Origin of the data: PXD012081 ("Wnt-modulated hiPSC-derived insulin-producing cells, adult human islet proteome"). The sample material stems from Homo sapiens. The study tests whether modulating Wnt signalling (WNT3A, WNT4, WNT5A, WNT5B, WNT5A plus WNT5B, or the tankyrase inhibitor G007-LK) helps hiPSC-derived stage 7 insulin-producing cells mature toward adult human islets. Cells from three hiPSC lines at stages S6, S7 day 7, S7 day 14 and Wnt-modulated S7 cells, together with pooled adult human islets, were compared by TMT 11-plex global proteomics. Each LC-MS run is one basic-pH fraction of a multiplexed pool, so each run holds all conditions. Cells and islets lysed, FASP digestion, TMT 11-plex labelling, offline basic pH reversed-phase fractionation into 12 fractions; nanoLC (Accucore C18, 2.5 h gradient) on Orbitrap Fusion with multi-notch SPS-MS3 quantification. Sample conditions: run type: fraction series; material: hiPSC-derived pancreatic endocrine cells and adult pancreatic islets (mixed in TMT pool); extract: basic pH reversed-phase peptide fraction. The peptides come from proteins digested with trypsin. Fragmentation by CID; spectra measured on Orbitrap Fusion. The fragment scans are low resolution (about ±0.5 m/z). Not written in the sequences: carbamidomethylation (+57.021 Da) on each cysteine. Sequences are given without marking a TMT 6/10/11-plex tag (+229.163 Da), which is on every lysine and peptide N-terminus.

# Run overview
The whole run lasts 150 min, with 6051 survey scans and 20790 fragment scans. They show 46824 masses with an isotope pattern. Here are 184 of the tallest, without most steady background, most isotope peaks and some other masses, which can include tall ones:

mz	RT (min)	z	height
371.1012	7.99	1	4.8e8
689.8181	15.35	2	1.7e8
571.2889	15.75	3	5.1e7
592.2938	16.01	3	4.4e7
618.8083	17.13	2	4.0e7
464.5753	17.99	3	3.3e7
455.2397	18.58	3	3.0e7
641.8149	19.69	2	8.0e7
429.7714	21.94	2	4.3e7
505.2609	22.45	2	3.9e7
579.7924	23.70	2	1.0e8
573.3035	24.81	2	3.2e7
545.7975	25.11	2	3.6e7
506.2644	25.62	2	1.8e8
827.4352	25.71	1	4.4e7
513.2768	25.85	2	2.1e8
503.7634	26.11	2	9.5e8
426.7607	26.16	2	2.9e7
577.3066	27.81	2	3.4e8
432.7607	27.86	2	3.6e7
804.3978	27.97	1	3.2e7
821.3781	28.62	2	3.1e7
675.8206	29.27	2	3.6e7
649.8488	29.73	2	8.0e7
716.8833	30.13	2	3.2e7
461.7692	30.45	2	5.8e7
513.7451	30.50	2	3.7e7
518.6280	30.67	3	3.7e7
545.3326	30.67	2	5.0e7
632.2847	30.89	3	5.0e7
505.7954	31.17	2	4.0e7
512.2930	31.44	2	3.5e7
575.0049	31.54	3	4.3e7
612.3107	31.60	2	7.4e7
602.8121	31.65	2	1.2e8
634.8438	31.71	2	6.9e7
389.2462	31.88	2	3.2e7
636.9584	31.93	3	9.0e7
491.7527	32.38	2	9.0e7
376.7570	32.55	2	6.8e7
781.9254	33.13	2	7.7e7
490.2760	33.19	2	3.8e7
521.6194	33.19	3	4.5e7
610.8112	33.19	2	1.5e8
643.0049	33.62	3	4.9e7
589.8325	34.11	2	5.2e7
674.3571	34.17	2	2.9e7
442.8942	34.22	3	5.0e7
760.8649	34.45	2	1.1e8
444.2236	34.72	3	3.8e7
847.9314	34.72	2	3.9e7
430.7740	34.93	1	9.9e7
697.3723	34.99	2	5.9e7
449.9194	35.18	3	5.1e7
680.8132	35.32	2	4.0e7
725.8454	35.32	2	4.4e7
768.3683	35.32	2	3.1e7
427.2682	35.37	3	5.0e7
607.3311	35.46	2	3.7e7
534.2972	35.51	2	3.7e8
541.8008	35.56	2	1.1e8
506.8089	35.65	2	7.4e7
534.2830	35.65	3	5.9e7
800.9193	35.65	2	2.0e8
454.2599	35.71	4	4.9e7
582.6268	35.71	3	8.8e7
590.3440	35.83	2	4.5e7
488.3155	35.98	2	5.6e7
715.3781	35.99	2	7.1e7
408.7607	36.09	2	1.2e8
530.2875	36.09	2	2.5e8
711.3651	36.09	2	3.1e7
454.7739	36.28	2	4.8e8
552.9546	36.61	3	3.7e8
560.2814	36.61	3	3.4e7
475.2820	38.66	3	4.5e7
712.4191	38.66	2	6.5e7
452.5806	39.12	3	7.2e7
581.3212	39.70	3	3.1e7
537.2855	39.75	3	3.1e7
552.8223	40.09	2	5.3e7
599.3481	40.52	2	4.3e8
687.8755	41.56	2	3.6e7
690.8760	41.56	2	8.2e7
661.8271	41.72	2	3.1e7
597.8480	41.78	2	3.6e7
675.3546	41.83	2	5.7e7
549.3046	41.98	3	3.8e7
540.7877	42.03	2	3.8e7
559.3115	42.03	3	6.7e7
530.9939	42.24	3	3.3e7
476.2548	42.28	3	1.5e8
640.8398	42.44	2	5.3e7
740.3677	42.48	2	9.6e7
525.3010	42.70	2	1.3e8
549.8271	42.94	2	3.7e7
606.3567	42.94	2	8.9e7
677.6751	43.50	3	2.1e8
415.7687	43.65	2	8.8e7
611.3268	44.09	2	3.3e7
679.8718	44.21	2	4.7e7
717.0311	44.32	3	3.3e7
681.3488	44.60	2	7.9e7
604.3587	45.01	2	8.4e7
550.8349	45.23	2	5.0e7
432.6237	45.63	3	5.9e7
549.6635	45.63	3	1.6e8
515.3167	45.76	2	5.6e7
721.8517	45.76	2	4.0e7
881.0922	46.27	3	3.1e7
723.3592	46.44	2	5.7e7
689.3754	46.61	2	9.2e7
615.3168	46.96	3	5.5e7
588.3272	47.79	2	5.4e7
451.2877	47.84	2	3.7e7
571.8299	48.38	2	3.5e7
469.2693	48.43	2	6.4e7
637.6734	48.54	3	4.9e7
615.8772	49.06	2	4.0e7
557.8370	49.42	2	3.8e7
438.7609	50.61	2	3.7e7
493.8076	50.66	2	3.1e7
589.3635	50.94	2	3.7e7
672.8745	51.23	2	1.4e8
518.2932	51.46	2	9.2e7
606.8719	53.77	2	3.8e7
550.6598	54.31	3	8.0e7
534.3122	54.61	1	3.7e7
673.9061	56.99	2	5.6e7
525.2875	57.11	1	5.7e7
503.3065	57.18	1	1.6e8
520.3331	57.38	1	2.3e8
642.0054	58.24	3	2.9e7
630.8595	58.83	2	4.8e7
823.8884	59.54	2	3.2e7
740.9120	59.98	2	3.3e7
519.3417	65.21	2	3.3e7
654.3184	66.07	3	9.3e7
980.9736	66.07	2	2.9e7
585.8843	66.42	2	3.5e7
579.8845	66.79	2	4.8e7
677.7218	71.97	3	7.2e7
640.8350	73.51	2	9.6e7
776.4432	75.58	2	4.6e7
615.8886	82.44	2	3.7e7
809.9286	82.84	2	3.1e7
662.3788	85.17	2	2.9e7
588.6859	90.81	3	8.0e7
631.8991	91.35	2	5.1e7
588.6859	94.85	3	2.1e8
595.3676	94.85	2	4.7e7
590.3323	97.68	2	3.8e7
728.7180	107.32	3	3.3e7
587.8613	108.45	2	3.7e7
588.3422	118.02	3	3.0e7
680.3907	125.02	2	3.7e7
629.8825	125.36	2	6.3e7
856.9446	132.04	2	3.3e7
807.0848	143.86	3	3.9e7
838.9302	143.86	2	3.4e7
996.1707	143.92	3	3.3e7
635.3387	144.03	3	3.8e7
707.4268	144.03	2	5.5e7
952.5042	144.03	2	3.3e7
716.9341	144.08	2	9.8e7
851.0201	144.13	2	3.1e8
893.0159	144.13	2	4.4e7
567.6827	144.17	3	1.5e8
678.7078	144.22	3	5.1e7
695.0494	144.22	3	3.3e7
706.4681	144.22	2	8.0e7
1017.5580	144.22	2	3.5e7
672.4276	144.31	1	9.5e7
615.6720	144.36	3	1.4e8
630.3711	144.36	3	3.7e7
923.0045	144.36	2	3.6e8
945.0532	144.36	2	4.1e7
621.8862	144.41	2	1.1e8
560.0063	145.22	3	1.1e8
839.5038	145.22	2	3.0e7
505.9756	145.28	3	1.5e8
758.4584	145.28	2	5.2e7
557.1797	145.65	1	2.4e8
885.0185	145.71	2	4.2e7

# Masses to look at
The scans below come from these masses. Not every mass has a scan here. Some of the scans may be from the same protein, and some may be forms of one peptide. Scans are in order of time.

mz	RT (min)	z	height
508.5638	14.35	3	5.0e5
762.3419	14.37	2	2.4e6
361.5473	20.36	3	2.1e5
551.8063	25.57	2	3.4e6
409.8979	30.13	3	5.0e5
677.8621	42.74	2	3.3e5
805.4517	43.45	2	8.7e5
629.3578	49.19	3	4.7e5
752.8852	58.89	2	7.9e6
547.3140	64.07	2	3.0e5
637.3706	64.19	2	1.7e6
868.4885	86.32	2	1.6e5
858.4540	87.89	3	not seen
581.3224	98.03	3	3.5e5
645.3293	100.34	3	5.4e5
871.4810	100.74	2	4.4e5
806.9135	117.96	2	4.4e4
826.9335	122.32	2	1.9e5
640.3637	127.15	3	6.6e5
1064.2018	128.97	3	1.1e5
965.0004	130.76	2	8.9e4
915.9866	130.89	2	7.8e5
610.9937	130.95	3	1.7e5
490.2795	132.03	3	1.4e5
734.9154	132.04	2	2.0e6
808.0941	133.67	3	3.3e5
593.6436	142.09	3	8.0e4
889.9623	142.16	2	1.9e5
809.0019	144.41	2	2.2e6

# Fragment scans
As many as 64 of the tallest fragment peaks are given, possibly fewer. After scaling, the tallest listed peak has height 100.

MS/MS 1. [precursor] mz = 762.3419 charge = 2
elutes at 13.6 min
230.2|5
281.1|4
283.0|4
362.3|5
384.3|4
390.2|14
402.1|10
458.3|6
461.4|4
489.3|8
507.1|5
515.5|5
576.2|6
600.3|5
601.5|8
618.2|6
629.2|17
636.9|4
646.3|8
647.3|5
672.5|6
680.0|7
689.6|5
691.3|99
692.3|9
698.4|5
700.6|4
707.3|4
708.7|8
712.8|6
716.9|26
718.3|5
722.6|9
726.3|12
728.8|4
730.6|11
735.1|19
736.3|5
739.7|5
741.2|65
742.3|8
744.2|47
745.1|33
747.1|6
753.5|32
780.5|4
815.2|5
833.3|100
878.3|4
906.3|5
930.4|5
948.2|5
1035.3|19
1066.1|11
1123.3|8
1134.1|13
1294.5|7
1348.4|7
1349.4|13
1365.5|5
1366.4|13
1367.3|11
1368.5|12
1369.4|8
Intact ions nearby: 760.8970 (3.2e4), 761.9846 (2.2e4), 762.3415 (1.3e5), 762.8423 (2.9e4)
Match: CVSDSQCGPER
Conf.: 99%
Runners-up: -
Peaks accounted for:
ion	m/z
a1	362.3
y3-17	384.3
b1	390.2
y4	458.3
b2	489.3
b3	576.2
y5-18	600.3
y5	618.2
b4	691.3
b4 isotope	692.3
parent-18^2+	753.5
y7-18	815.2
y7	833.3
a6	878.3
b6	906.3
y8-18	930.4
y8	948.2
y9	1035.3
b8	1123.3
b10	1349.4

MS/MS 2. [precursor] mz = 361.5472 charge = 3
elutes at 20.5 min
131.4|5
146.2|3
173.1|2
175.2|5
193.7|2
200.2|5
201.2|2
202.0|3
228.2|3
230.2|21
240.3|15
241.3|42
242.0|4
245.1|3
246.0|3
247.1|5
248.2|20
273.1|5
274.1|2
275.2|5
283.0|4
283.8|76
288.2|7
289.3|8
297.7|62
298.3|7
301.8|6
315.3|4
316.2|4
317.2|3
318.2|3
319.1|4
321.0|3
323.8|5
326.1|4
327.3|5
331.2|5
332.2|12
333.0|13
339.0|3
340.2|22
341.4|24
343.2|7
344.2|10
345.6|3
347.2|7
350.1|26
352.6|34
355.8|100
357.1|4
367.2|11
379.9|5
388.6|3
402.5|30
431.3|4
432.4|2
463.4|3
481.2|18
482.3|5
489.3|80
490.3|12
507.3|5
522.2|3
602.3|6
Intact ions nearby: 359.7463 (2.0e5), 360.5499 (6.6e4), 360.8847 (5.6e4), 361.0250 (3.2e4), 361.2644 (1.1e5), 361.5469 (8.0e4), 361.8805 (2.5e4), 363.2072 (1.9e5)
Match: HNLSLNR
Conf.: 99%
Runners-up: -
Peaks accounted for:
ion	m/z
y1	175.2
b2^2+	241.3
y2	289.3
b3^2+	297.7
b4-18^2+	332.2
b4^2+	341.4
parent-18^3+	355.8
b1	367.2
b2	481.2
b2 isotope	482.3
y4	489.3
y4 isotope	490.3
y5	602.3

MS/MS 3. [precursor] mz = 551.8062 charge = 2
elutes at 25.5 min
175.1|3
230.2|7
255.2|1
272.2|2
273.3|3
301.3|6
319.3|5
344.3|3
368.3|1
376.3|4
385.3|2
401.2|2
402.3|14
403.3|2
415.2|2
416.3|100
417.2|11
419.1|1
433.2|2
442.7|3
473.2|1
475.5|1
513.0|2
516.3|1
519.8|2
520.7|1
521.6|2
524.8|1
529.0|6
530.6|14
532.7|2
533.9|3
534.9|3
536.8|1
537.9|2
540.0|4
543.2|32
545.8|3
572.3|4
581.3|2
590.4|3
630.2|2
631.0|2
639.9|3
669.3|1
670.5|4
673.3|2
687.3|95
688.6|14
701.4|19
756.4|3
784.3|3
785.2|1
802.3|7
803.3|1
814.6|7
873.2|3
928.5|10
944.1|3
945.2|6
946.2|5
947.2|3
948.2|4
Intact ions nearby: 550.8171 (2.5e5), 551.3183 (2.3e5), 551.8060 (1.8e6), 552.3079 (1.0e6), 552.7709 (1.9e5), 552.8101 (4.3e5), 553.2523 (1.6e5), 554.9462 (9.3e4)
Match: AN[Deamidated]GVEINR
Conf.: 99%
Runners-up: -
Peaks accounted for:
ion	m/z
y1	175.1
y2-17	272.2
a1	273.3
b1	301.3
y6^2+	344.3
y3	402.3
y3 isotope	403.3
b2	416.3
b2 isotope	417.2
parent-18^2+	543.2
b4	572.3
y6	687.3
b5	701.4
b7	928.5

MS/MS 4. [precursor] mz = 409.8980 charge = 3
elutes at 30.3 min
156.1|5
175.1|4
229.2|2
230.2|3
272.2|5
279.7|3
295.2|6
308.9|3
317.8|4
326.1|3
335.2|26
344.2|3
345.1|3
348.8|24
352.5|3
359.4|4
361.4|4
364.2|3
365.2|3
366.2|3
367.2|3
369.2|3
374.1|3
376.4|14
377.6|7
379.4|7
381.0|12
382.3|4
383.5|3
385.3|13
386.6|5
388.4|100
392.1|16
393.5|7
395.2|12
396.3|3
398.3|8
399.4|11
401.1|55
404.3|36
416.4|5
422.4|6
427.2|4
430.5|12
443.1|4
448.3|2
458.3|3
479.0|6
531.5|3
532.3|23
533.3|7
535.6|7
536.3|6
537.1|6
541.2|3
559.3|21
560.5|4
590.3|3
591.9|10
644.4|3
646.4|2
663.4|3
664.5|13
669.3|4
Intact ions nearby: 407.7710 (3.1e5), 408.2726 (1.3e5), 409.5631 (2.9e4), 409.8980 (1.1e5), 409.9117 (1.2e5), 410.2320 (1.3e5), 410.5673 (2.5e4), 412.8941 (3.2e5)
Match: NSQHFLPR
Conf.: 99%
Runners-up: -
Peaks accounted for:
ion	m/z
y1	175.1
y2	272.2
y5^2+	335.2
b1	344.2
b4^2+	348.8
y3	385.3
y6^2+	399.4
parent-18^3+	404.3
y4	532.3
y4 isotope	533.3
b3	559.3
y5	669.3

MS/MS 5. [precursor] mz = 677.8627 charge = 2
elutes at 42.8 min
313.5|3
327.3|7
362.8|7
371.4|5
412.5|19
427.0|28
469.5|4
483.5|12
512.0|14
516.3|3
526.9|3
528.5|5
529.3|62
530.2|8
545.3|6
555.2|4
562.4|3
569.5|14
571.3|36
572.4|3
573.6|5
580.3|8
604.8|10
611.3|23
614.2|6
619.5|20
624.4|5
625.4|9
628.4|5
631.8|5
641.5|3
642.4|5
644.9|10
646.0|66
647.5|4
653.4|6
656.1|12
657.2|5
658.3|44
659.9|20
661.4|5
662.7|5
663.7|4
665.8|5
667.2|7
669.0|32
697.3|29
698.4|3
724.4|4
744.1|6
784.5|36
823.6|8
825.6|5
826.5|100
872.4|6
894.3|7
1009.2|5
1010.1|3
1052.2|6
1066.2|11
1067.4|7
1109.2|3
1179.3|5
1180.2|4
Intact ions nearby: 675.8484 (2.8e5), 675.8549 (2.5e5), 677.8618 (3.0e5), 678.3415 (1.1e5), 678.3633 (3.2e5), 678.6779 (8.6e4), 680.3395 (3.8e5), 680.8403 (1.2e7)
Match: QNVSPAPEGQV
Conf.: 98%
Runners-up: -
Peaks accounted for:
ion	m/z
y5	529.3
y5 isotope	530.2
b3	571.3
b3 isotope	572.4
b4-17	641.5
b4	658.3
parent-18^2+	669.0
y7	697.3
y7 isotope	698.4
y8	784.5
b6	826.5

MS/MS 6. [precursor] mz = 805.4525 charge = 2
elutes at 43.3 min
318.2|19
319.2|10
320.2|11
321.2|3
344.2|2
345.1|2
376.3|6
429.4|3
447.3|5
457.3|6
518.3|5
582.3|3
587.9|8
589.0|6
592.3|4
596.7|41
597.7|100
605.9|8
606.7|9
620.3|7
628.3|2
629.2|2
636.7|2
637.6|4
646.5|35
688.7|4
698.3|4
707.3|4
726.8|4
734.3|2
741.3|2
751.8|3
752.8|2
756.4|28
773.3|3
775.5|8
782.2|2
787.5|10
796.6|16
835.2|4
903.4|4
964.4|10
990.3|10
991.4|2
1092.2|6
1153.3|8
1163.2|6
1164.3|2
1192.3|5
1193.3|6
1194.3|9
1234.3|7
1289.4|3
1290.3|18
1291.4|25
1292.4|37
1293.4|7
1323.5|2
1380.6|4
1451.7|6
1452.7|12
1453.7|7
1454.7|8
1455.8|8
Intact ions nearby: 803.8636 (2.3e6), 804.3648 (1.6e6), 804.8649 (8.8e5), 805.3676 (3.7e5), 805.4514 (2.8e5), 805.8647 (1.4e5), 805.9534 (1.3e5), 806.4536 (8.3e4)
Match: GGLYSQEQAAK
Conf.: 99%
Runners-up: -
Peaks accounted for:
ion	m/z
b2	344.2
y1	376.3
y2	447.3
b3	457.3
y3	518.3
a4	592.3
b4	620.3
y4-18	628.3
y4	646.5
b5	707.3
y5	775.5
parent-18^2+	796.6
b6	835.2
y6	903.4
b7	964.4
y7	990.3
y7 isotope	991.4

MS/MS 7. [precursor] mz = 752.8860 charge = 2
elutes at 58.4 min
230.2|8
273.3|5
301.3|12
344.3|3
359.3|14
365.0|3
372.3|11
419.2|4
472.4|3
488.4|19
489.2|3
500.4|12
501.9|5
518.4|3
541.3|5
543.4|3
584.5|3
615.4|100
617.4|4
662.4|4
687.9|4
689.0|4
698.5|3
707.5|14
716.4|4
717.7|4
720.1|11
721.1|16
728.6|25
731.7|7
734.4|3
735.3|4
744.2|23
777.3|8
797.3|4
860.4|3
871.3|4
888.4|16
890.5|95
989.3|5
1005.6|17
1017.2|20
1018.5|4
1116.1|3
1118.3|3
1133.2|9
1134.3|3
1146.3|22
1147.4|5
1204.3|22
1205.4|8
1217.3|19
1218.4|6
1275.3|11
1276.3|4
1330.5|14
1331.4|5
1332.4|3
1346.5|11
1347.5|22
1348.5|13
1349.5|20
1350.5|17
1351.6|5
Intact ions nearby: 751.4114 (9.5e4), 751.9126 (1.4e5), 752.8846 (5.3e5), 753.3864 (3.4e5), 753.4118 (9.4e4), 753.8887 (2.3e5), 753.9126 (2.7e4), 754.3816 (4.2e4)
Match: AAQDLCEEALR
Conf.: 99%
Runners-up: -
Peaks accounted for:
ion	m/z
a1	273.3
b1	301.3
a2	344.3
y3	359.3
b2	372.3
a3	472.4
y4	488.4
y4 isotope	489.2
b3	500.4
b4	615.4
y5	617.4
b5	728.6
parent-18^2+	744.2
y6	777.3
b6	888.4
y7	890.5
y8	1005.6

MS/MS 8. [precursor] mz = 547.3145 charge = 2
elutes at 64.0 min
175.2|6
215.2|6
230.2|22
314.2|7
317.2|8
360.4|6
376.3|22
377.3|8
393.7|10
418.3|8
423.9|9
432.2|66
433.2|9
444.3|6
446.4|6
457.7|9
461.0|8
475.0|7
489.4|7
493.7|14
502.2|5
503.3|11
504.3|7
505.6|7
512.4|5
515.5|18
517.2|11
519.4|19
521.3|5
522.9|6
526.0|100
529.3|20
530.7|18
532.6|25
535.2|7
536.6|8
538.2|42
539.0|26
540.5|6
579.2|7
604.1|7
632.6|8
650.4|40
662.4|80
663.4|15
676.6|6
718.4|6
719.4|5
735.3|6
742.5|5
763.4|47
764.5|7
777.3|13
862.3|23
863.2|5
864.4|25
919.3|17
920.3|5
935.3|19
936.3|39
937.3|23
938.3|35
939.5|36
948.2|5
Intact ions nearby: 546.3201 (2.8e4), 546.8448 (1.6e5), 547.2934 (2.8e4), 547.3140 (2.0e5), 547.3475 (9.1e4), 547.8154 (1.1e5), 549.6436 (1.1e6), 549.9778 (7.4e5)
Match: SDFAIVGR
Conf.: 99%
Runners-up: -
Peaks accounted for:
ion	m/z
y1	175.2
y2-17	215.2
y3-17	314.2
b1	317.2
b2	432.2
b2 isotope	433.2
y4	444.3
y5	515.5
parent-18^2+	538.2
b3	579.2
b4	650.4
y6	662.4
y6 isotope	663.4
b5	763.4
b5 isotope	764.5
y7	777.3
b6	862.3
b6 isotope	863.2
b7	919.3
b7 isotope	920.3

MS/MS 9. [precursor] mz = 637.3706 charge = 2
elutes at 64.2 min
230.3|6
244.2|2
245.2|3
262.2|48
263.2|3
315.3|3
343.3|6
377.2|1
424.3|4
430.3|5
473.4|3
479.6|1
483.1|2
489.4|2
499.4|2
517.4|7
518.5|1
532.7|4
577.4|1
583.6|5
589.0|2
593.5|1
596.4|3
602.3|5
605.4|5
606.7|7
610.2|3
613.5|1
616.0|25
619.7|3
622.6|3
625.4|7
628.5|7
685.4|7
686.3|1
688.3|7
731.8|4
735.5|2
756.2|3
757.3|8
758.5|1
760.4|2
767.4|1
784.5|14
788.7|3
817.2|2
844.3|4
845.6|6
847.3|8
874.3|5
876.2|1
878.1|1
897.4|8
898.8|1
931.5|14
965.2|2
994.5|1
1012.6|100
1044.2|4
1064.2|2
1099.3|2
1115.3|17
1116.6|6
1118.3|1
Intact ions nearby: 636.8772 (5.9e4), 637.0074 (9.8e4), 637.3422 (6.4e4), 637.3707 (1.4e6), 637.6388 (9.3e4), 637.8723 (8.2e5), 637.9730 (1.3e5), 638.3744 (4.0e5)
Match: LSSPAVIN[Deamidated]SR
Conf.: 99%
Runners-up: -
Peaks accounted for:
ion	m/z
y2-17	245.2
y2	262.2
a1	315.3
b1	343.3
y3	377.2
b2	430.3
a3	489.4
b3	517.4
b3 isotope	518.5
b4-18	596.4
parent-18^2+	628.5
b5	685.4
b5 isotope	686.3
b6	784.5
y9	931.5
b8	1012.6

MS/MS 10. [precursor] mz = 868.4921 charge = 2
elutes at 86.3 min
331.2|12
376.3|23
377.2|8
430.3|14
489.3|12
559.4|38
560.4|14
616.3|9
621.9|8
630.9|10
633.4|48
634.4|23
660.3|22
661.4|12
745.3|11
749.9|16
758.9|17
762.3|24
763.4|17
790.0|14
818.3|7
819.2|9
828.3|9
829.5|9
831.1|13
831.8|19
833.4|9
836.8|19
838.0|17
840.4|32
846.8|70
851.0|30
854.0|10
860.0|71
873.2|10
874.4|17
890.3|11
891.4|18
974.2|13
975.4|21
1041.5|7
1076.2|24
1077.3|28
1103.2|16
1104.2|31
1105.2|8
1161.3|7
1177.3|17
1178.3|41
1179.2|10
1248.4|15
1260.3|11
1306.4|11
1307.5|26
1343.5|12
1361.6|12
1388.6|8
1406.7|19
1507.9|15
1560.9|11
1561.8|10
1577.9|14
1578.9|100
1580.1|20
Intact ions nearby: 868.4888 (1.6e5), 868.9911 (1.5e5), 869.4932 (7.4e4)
Match: TVETWQEGSLK
Conf.: 90%
Runners-up: -
Peaks accounted for:
ion	m/z
b1	331.2
y1	376.3
y1 isotope	377.2
b2	430.3
y2	489.3
b3	559.4
b3 isotope	560.4
y4-17	616.3
y4	633.4
y4 isotope	634.4
b4	660.3
b4 isotope	661.4
y5	762.3
a5	818.3
b5-18	828.3
y6	890.3
y9	1306.4
b10-17	1343.5
y10-17	1388.6

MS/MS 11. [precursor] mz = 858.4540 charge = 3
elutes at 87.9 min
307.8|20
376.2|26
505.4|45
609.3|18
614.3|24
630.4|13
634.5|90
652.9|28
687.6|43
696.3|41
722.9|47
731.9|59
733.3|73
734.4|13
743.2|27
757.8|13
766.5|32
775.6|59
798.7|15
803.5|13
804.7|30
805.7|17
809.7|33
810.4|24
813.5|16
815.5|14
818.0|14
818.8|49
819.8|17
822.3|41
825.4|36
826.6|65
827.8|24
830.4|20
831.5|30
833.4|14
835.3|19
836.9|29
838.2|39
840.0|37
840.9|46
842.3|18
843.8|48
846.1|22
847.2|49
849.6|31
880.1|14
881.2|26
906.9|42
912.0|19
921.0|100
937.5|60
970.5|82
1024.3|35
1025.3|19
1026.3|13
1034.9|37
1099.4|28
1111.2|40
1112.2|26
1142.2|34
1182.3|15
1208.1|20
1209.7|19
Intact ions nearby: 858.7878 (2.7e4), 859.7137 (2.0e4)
Match: RLDSITSSQSSASSGFVEEK
Conf.: 99%
Runners-up: -
Peaks accounted for:
ion	m/z
b3^2+	307.8
y1	376.2
y2	505.4
b9^2+	609.3
b3	614.3
y3	634.5
b10^2+	652.9
b11^2+	696.3
b12^2+	731.9
y4	733.3
y4 isotope	734.4
y12^2+	743.2
b13^2+	775.6
b14^2+	818.8
y14^2+	830.4
b16-18^2+	912.0
b16^2+	921.0
y6	937.5
b17^2+	970.5
b18^2+	1034.9
b19^2+	1099.4

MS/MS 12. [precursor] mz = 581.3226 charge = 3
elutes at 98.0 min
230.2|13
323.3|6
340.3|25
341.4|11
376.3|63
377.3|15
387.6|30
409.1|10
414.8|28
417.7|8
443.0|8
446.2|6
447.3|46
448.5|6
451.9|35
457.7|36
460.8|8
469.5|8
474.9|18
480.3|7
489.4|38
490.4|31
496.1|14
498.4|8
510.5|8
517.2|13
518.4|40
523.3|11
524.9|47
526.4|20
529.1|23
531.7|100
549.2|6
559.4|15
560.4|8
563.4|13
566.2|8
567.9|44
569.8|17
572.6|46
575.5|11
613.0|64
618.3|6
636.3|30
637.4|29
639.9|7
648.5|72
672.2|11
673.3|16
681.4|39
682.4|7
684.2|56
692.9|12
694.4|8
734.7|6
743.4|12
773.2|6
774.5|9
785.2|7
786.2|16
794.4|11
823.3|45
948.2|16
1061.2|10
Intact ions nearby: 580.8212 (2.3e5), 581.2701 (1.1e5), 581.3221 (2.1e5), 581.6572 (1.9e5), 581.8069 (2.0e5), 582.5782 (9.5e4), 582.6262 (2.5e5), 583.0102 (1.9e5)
Match: FQEEANIYAAK
Conf.: 50%
Runners-up: FQEEANLYAAK (prob. 50%)
Mass alone cannot separate the I and L versions.
Peaks accounted for (best match):
ion	m/z
y1	376.3
b5^2+	417.7
y2	447.3
y2 isotope	448.5
b6^2+	474.9
y3	518.4
b7^2+	531.7
parent-18^3+	575.5
b8^2+	613.0
b9^2+	648.5
y4	681.4
y4 isotope	682.4
b10^2+	684.2
y5	794.4

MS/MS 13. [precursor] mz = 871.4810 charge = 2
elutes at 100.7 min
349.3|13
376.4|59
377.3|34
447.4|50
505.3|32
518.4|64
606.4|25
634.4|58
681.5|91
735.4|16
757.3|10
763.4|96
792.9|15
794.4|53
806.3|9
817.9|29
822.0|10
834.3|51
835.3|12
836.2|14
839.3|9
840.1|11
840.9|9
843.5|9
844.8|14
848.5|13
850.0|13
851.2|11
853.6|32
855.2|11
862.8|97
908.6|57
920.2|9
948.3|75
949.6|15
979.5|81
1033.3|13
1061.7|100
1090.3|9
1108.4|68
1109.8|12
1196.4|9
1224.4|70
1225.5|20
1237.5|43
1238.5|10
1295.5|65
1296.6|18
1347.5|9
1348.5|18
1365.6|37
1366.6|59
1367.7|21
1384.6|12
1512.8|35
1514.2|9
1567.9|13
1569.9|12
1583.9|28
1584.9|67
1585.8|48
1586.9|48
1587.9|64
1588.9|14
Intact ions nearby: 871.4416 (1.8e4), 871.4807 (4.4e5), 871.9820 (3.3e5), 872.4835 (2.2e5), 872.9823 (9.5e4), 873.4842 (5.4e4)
Match: FQEEANIYAAK
Conf.: 50%
Runners-up: FQEEANLYAAK (prob. 50%)
Mass alone cannot separate the I and L versions.
Peaks accounted for (best match):
ion	m/z
a1	349.3
y1	376.4
y2	447.4
b2	505.3
y3	518.4
a3	606.4
b3	634.4
y4	681.5
a4	735.4
b4	763.4
y5	794.4
a5	806.3
b5	834.3
b5 isotope	835.3
parent-18^2+	862.8
y6	908.6
b6	948.3
y7	979.5
b7	1061.7
y8	1108.4
b8	1224.4
b8 isotope	1225.5
y9	1237.5
y9 isotope	1238.5
b9	1295.5
b9 isotope	1296.6
b10-18 or y10-17	1348.5
y10	1365.6
b10	1366.6
b10 isotope	1367.7

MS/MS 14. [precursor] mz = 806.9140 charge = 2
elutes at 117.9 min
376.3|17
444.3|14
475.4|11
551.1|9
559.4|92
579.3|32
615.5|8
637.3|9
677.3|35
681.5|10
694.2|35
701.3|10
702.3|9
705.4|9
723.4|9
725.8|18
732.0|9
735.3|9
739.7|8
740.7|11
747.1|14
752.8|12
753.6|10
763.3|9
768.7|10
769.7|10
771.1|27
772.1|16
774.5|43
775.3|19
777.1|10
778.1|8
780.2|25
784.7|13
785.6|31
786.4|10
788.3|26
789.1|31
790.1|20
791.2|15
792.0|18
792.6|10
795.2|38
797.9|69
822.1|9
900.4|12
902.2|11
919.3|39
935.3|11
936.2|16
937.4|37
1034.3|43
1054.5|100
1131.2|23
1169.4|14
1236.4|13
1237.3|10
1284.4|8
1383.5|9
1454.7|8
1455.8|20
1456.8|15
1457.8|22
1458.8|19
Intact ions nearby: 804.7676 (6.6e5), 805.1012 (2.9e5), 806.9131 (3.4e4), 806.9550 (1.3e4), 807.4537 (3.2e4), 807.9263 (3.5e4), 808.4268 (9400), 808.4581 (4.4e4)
Match: FSDDQLVSMSVR
Conf.: 99%
Runners-up: -
Peaks accounted for:
ion	m/z
a3	551.1
y5 or b3	579.3
b4	694.2
parent-18^2+	797.9
b5	822.1
y8	919.3
b6	935.3
y9	1034.3
y11	1236.4
y11 isotope	1237.3

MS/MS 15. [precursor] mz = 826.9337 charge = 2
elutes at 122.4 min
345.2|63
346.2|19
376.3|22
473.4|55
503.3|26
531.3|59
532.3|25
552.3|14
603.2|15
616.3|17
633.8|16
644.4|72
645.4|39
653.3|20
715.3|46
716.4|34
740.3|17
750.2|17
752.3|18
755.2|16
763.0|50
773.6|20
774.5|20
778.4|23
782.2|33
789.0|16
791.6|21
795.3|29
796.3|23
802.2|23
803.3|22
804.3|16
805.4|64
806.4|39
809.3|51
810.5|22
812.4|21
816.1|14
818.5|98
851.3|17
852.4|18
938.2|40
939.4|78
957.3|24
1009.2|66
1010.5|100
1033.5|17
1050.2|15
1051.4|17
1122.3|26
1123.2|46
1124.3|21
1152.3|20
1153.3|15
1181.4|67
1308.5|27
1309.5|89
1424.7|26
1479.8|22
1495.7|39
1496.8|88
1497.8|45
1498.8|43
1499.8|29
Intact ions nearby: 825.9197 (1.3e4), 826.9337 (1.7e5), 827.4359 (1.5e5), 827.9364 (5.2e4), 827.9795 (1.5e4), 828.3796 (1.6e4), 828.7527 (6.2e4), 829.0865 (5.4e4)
Match: DWLASTFTQQAR
Conf.: 99%
Runners-up: -
Peaks accounted for:
ion	m/z
b1	345.2
a2	503.3
b2	531.3
b2 isotope	532.3
y5	603.2
a3	616.3
b3	644.4
b3 isotope	645.4
b4	715.3
y6	750.2
b5	802.2
y7	851.3
y8	938.2
y9	1009.2
y11	1308.5

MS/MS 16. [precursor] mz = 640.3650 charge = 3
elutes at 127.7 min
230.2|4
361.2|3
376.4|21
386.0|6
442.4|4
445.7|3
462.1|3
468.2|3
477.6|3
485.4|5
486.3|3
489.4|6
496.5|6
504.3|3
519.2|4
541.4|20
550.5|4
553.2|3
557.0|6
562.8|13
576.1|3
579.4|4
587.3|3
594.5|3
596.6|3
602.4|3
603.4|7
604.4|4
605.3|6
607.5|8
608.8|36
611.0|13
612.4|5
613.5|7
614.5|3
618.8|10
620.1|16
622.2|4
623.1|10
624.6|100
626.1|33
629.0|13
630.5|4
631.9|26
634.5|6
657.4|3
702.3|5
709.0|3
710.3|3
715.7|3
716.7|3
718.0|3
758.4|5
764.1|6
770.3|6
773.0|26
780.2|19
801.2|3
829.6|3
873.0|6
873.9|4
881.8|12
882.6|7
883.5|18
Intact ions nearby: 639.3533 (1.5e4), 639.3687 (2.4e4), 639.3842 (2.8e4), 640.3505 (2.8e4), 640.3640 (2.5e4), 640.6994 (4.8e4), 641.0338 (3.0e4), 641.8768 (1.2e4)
Match: no confident match

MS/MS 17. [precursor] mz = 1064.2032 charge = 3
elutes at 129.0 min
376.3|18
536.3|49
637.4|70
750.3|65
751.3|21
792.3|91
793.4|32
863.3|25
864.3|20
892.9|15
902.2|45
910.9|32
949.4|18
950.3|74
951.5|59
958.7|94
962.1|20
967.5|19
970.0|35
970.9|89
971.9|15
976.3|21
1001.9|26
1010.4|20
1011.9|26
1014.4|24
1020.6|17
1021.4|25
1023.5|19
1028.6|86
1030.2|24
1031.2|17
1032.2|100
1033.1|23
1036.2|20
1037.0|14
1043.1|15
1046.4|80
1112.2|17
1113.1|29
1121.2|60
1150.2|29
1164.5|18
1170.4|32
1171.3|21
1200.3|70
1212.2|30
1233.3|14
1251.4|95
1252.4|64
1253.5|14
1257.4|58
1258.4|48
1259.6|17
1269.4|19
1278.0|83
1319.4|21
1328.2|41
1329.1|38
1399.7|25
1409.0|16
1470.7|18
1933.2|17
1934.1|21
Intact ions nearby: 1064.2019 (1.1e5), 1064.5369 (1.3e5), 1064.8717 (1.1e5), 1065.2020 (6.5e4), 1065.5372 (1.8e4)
Match: TSESGTPSSSTPQENTISGYSLLTCK
Conf.: 99%
Runners-up: -
Peaks accounted for:
ion	m/z
y1	376.3
y2	536.3
y3	637.4
y4	750.3
y4 isotope	751.3
b6	792.3
b6 isotope	793.4
y5	863.3
b16^2+	910.9
y6	950.3
b17-18^2+	958.7
b17^2+	967.5
y15^2+	970.9
b8	976.3
b18-18^2+	1001.9
y16-18^2+	1011.9
y16^2+	1021.4
b20^2+	1121.2
b10	1150.2
b21^2+	1164.5
y8	1170.4
y8 isotope	1171.3
y20^2+	1200.3
b22-18^2+	1212.2
b11-18	1233.3
b11	1251.4
b11 isotope	1252.4
y9	1257.4
y9 isotope	1258.4
b23^2+	1278.0
b24^2+	1328.2

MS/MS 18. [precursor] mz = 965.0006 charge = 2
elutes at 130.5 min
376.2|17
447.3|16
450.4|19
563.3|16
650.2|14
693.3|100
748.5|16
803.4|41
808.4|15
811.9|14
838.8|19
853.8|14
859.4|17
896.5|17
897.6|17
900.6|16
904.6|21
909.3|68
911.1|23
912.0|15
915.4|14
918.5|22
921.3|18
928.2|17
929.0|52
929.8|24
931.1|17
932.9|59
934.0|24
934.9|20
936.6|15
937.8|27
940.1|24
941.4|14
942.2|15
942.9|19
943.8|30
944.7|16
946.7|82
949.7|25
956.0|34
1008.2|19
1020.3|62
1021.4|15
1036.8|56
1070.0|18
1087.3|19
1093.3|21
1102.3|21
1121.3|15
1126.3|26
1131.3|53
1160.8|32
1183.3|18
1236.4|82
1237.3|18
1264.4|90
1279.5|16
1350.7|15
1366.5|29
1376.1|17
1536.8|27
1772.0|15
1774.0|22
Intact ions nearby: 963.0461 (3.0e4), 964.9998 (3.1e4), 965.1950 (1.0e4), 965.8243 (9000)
Match: YGLSGSDVLDNVAYAR
Conf.: 99%
Runners-up: -
Peaks accounted for:
ion	m/z
b2	450.4
b3	563.3
b4	650.2
y6	693.3
y7	808.4
b7	909.3
y8	921.3
parent-18^2+	956.0
y9	1020.3
y9 isotope	1021.4
b9	1121.3
b10	1236.4
b10 isotope	1237.3
y12	1279.5
b11	1350.7
y13	1366.5
y15	1536.8

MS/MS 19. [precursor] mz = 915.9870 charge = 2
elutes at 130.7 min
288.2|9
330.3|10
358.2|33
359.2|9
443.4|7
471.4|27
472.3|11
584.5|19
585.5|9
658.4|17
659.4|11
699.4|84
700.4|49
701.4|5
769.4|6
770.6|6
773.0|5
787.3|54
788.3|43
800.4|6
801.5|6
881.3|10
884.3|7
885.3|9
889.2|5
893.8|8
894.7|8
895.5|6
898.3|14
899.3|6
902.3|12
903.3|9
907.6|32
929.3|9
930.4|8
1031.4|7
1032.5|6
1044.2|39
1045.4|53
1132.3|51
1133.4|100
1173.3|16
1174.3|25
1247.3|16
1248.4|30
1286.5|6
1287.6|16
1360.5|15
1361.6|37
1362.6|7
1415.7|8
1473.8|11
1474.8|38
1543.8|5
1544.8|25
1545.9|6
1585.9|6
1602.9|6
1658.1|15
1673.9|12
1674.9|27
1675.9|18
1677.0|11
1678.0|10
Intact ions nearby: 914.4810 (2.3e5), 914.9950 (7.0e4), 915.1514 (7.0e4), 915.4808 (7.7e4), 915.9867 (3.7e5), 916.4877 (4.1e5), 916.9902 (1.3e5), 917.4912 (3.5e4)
Match: QILDTEDELQELR
Conf.: 99%
Runners-up: -
Peaks accounted for:
ion	m/z
y2	288.2
a1	330.3
b1	358.2
b1 isotope	359.2
b2	471.4
b2 isotope	472.3
b3	584.5
b3 isotope	585.5
y5	658.4
b4	699.4
b4 isotope	700.4
y6-18	769.4
y6	787.3
b5	800.4
y7-18	884.3
y7-17	885.3
y7	902.3
y7 isotope	903.3
b6	929.3
y8	1031.4
y8 isotope	1032.5
b7	1044.2
y9	1132.3
b8	1173.3
y10	1247.3
b9	1286.5
y11	1360.5
y12	1473.8
b11	1543.8

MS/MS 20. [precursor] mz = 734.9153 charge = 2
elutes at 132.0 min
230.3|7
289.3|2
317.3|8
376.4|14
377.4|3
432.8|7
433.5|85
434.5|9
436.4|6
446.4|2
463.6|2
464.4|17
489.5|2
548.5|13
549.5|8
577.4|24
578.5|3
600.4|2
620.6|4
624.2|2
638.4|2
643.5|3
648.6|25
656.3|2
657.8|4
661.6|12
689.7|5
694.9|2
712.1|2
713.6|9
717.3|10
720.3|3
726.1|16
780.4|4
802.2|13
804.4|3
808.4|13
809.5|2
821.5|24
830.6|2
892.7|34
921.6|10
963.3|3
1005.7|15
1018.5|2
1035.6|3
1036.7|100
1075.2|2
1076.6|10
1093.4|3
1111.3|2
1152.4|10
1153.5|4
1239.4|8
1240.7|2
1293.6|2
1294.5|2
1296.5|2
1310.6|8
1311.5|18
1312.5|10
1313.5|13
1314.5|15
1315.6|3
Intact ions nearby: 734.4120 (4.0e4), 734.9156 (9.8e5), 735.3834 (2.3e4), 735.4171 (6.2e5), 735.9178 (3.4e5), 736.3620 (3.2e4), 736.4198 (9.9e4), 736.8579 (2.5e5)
Match: SFLACLDGK
Conf.: 99%
Runners-up: -
Peaks accounted for:
ion	m/z
a1	289.3
b1	317.3
y1	376.4
y1 isotope	377.4
y2	433.5
y2 isotope	434.5
a2	436.4
b2-18	446.4
b2	464.4
y3	548.5
b3	577.4
b3 isotope	578.5
a4	620.6
y4-18	643.5
b4	648.6
y4	661.6
parent-18^2+	726.1
b5	808.4
b5 isotope	809.5
y5	821.5
y6	892.7
b6	921.6
y7	1005.7
b7-18	1018.5
b7	1036.7

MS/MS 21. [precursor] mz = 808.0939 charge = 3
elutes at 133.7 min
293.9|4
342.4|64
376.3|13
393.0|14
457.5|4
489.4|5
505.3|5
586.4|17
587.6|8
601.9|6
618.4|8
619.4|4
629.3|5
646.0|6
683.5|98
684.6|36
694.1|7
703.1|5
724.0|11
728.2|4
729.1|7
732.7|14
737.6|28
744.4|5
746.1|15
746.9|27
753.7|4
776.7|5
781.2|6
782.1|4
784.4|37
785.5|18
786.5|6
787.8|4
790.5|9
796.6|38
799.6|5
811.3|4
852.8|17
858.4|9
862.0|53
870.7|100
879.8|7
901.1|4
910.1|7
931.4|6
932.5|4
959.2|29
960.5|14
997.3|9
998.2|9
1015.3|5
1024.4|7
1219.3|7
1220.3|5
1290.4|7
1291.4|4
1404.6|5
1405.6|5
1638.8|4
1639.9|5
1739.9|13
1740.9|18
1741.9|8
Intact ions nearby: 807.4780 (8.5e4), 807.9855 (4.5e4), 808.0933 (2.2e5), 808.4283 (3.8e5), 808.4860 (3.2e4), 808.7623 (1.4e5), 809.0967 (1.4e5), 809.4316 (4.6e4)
Match: GNIDN[Deamidated]NTPYANSFTPPIK
Conf.: 75%
Runners-up: GNIDNN[Deamidated]TPYANSFTPPIK (prob. 10%); GN[Deamidated]IDNNTPYANSFTPPIK (prob. 10%)
Too few site-determining ions to place the modification firmly.
Peaks accounted for (best match):
ion	m/z
y3^2+	293.9
y4^2+	342.4
y1	376.3
y5^2+	393.0
y2	489.4
y3	586.4
y3 isotope	587.6
b4	629.3
b10^2+	646.0
y4	683.5
y4 isotope	684.6
b11-18^2+	694.1
b11^2+	703.1
y11^2+	732.7
b12-18^2+	737.6
b5	744.4
b12^2+	746.1
y5	784.4
y5 isotope	785.5
b6	858.4
b14^2+	870.7
b15-18^2+	910.1
b11	1404.6
b11 isotope	1405.6
b13	1638.8
b14	1739.9

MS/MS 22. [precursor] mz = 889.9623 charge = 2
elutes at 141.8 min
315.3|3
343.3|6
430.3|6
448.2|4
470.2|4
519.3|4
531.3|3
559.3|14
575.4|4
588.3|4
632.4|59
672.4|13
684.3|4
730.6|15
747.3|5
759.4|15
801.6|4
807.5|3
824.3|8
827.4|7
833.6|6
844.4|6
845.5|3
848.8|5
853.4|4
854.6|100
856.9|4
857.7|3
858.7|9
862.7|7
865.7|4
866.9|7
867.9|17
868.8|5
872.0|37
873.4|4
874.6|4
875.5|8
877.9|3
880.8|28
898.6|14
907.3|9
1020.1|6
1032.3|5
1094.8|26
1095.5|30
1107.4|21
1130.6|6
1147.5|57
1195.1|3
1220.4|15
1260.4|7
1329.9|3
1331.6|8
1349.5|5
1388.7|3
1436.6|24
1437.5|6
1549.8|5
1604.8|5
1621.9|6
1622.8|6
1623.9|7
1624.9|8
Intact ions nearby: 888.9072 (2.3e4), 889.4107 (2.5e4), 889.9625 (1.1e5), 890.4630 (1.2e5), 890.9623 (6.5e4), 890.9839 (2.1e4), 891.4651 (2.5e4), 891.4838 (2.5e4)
Match: ISELSLCDLAGSER
Conf.: 99%
Runners-up: -
Peaks accounted for:
ion	m/z
a1	315.3
b1	343.3
b2	430.3
y4	448.2
y5	519.3
a3	531.3
b3	559.3
y6	632.4
b4	672.4
y7	747.3
b5	759.4
a6	844.4
b6-18	854.6
parent-18^2+	880.8
y8	907.3
b7	1032.3
y10	1107.4
b8	1147.5
y11	1220.4
b9	1260.4
b10	1331.6
y12	1349.5
b11	1388.7
y13	1436.6
y13 isotope	1437.5
b13	1604.8

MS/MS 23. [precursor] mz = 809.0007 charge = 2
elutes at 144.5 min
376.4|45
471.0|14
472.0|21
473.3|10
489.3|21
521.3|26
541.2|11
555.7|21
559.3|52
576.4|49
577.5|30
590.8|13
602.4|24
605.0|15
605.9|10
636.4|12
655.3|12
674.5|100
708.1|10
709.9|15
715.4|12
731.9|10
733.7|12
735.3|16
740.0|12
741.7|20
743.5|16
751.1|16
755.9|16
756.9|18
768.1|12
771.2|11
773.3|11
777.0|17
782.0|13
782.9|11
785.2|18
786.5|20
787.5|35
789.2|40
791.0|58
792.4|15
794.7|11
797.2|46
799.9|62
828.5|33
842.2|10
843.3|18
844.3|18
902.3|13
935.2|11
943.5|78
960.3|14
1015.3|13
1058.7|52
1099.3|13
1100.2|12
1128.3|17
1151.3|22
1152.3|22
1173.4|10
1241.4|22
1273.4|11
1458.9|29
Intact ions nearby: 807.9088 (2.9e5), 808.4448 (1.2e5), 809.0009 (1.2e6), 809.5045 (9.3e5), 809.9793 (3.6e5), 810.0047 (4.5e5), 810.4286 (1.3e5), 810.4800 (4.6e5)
Match: TLDN[Deamidated]DILLIK
Conf.: 99%
Runners-up: -
Peaks accounted for:
ion	m/z
y1	376.4
y2	489.3
b3-18	541.2
b3	559.3
y3	602.4
b4	674.5
y4	715.4
b5-18	771.2
b5	789.2
parent-18^2+	799.9
y5	828.5
b6	902.3
y6	943.5
b7	1015.3
y7	1058.7
y8	1173.4

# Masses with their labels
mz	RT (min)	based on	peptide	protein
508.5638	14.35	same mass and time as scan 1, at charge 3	CVSDSQCGPER	P2RX3
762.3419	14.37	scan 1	CVSDSQCGPER	P2RX3
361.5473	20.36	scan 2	HNLSLNR	FOXK1 (or a close relative)
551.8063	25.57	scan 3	AN[Deamidated]GVEINR	PRPF6
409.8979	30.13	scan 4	NSQHFLPR	GINS1
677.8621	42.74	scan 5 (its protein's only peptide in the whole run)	QNVSPAPEGQV	FHIP2B (rests on one peptide)
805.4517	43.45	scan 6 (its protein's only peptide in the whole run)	GGLYSQEQAAK	GNL3L (rests on one peptide)
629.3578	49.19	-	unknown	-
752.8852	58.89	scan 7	AAQDLCEEALR	PRPF6
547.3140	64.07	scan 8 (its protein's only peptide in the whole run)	SDFAIVGR	WFIKKN1 (rests on one peptide)
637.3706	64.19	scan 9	LSSPAVIN[Deamidated]SR	PRSS2
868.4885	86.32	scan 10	TVETWQEGSLK	GSTP1
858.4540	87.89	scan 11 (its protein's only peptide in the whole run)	RLDSITSSQSSASSGFVEEK	KDR (rests on one peptide)
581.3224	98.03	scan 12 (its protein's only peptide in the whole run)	FQEEANIYAAK (I or L uncertain)	PBX1 (or a close relative) (rests on one peptide)
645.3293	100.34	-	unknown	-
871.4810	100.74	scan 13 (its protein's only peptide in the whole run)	FQEEANIYAAK (I or L uncertain)	PBX1 (or a close relative) (rests on one peptide)
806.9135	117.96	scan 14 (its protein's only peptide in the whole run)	FSDDQLVSMSVR	MAFA (or a close relative) (rests on one peptide)
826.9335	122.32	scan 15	DWLASTFTQQAR	PDE1B
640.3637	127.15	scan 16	unknown	-
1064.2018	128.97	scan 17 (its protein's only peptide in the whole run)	TSESGTPSSSTPQENTISGYSLLTCK	KLKB1 (rests on one peptide)
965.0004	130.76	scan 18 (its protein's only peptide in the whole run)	YGLSGSDVLDNVAYAR	RAD51 (rests on one peptide)
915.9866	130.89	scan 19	QILDTEDELQELR	PDE1B
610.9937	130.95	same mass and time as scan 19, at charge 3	QILDTEDELQELR	PDE1B
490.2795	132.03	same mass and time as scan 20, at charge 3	SFLACLDGK	AKAP17A
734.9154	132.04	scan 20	SFLACLDGK	AKAP17A
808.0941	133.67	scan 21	GNIDN[Deamidated]NTPYANSFTPPIK (site uncertain)	EDIL3
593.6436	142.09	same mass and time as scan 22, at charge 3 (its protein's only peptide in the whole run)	ISELSLCDLAGSER	KIF20A (rests on one peptide)
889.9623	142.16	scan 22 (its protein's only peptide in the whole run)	ISELSLCDLAGSER	KIF20A (rests on one peptide)
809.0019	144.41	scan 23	TLDN[Deamidated]DILLIK	PRSS2

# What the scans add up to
- Scans 3 and 7: 2 peptides of Pre-mRNA-processing factor 6 (PRPF6, O94906). These scans cover residues 496-503 and 693-703 of its 941 residues.
- Scans 9 and 23: 2 peptides of Trypsin-2 (PRSS2, P07478). These scans cover residues 103-122 of its 247 residues.
- Scans 15 and 19: 2 peptides of Dual specificity calcium/calmodulin-dependent 3',5'-cyclic nucleotide phosphodiesterase 1B (PDE1B, Q01064). These scans cover residues 77-89 and 99-110 of its 536 residues.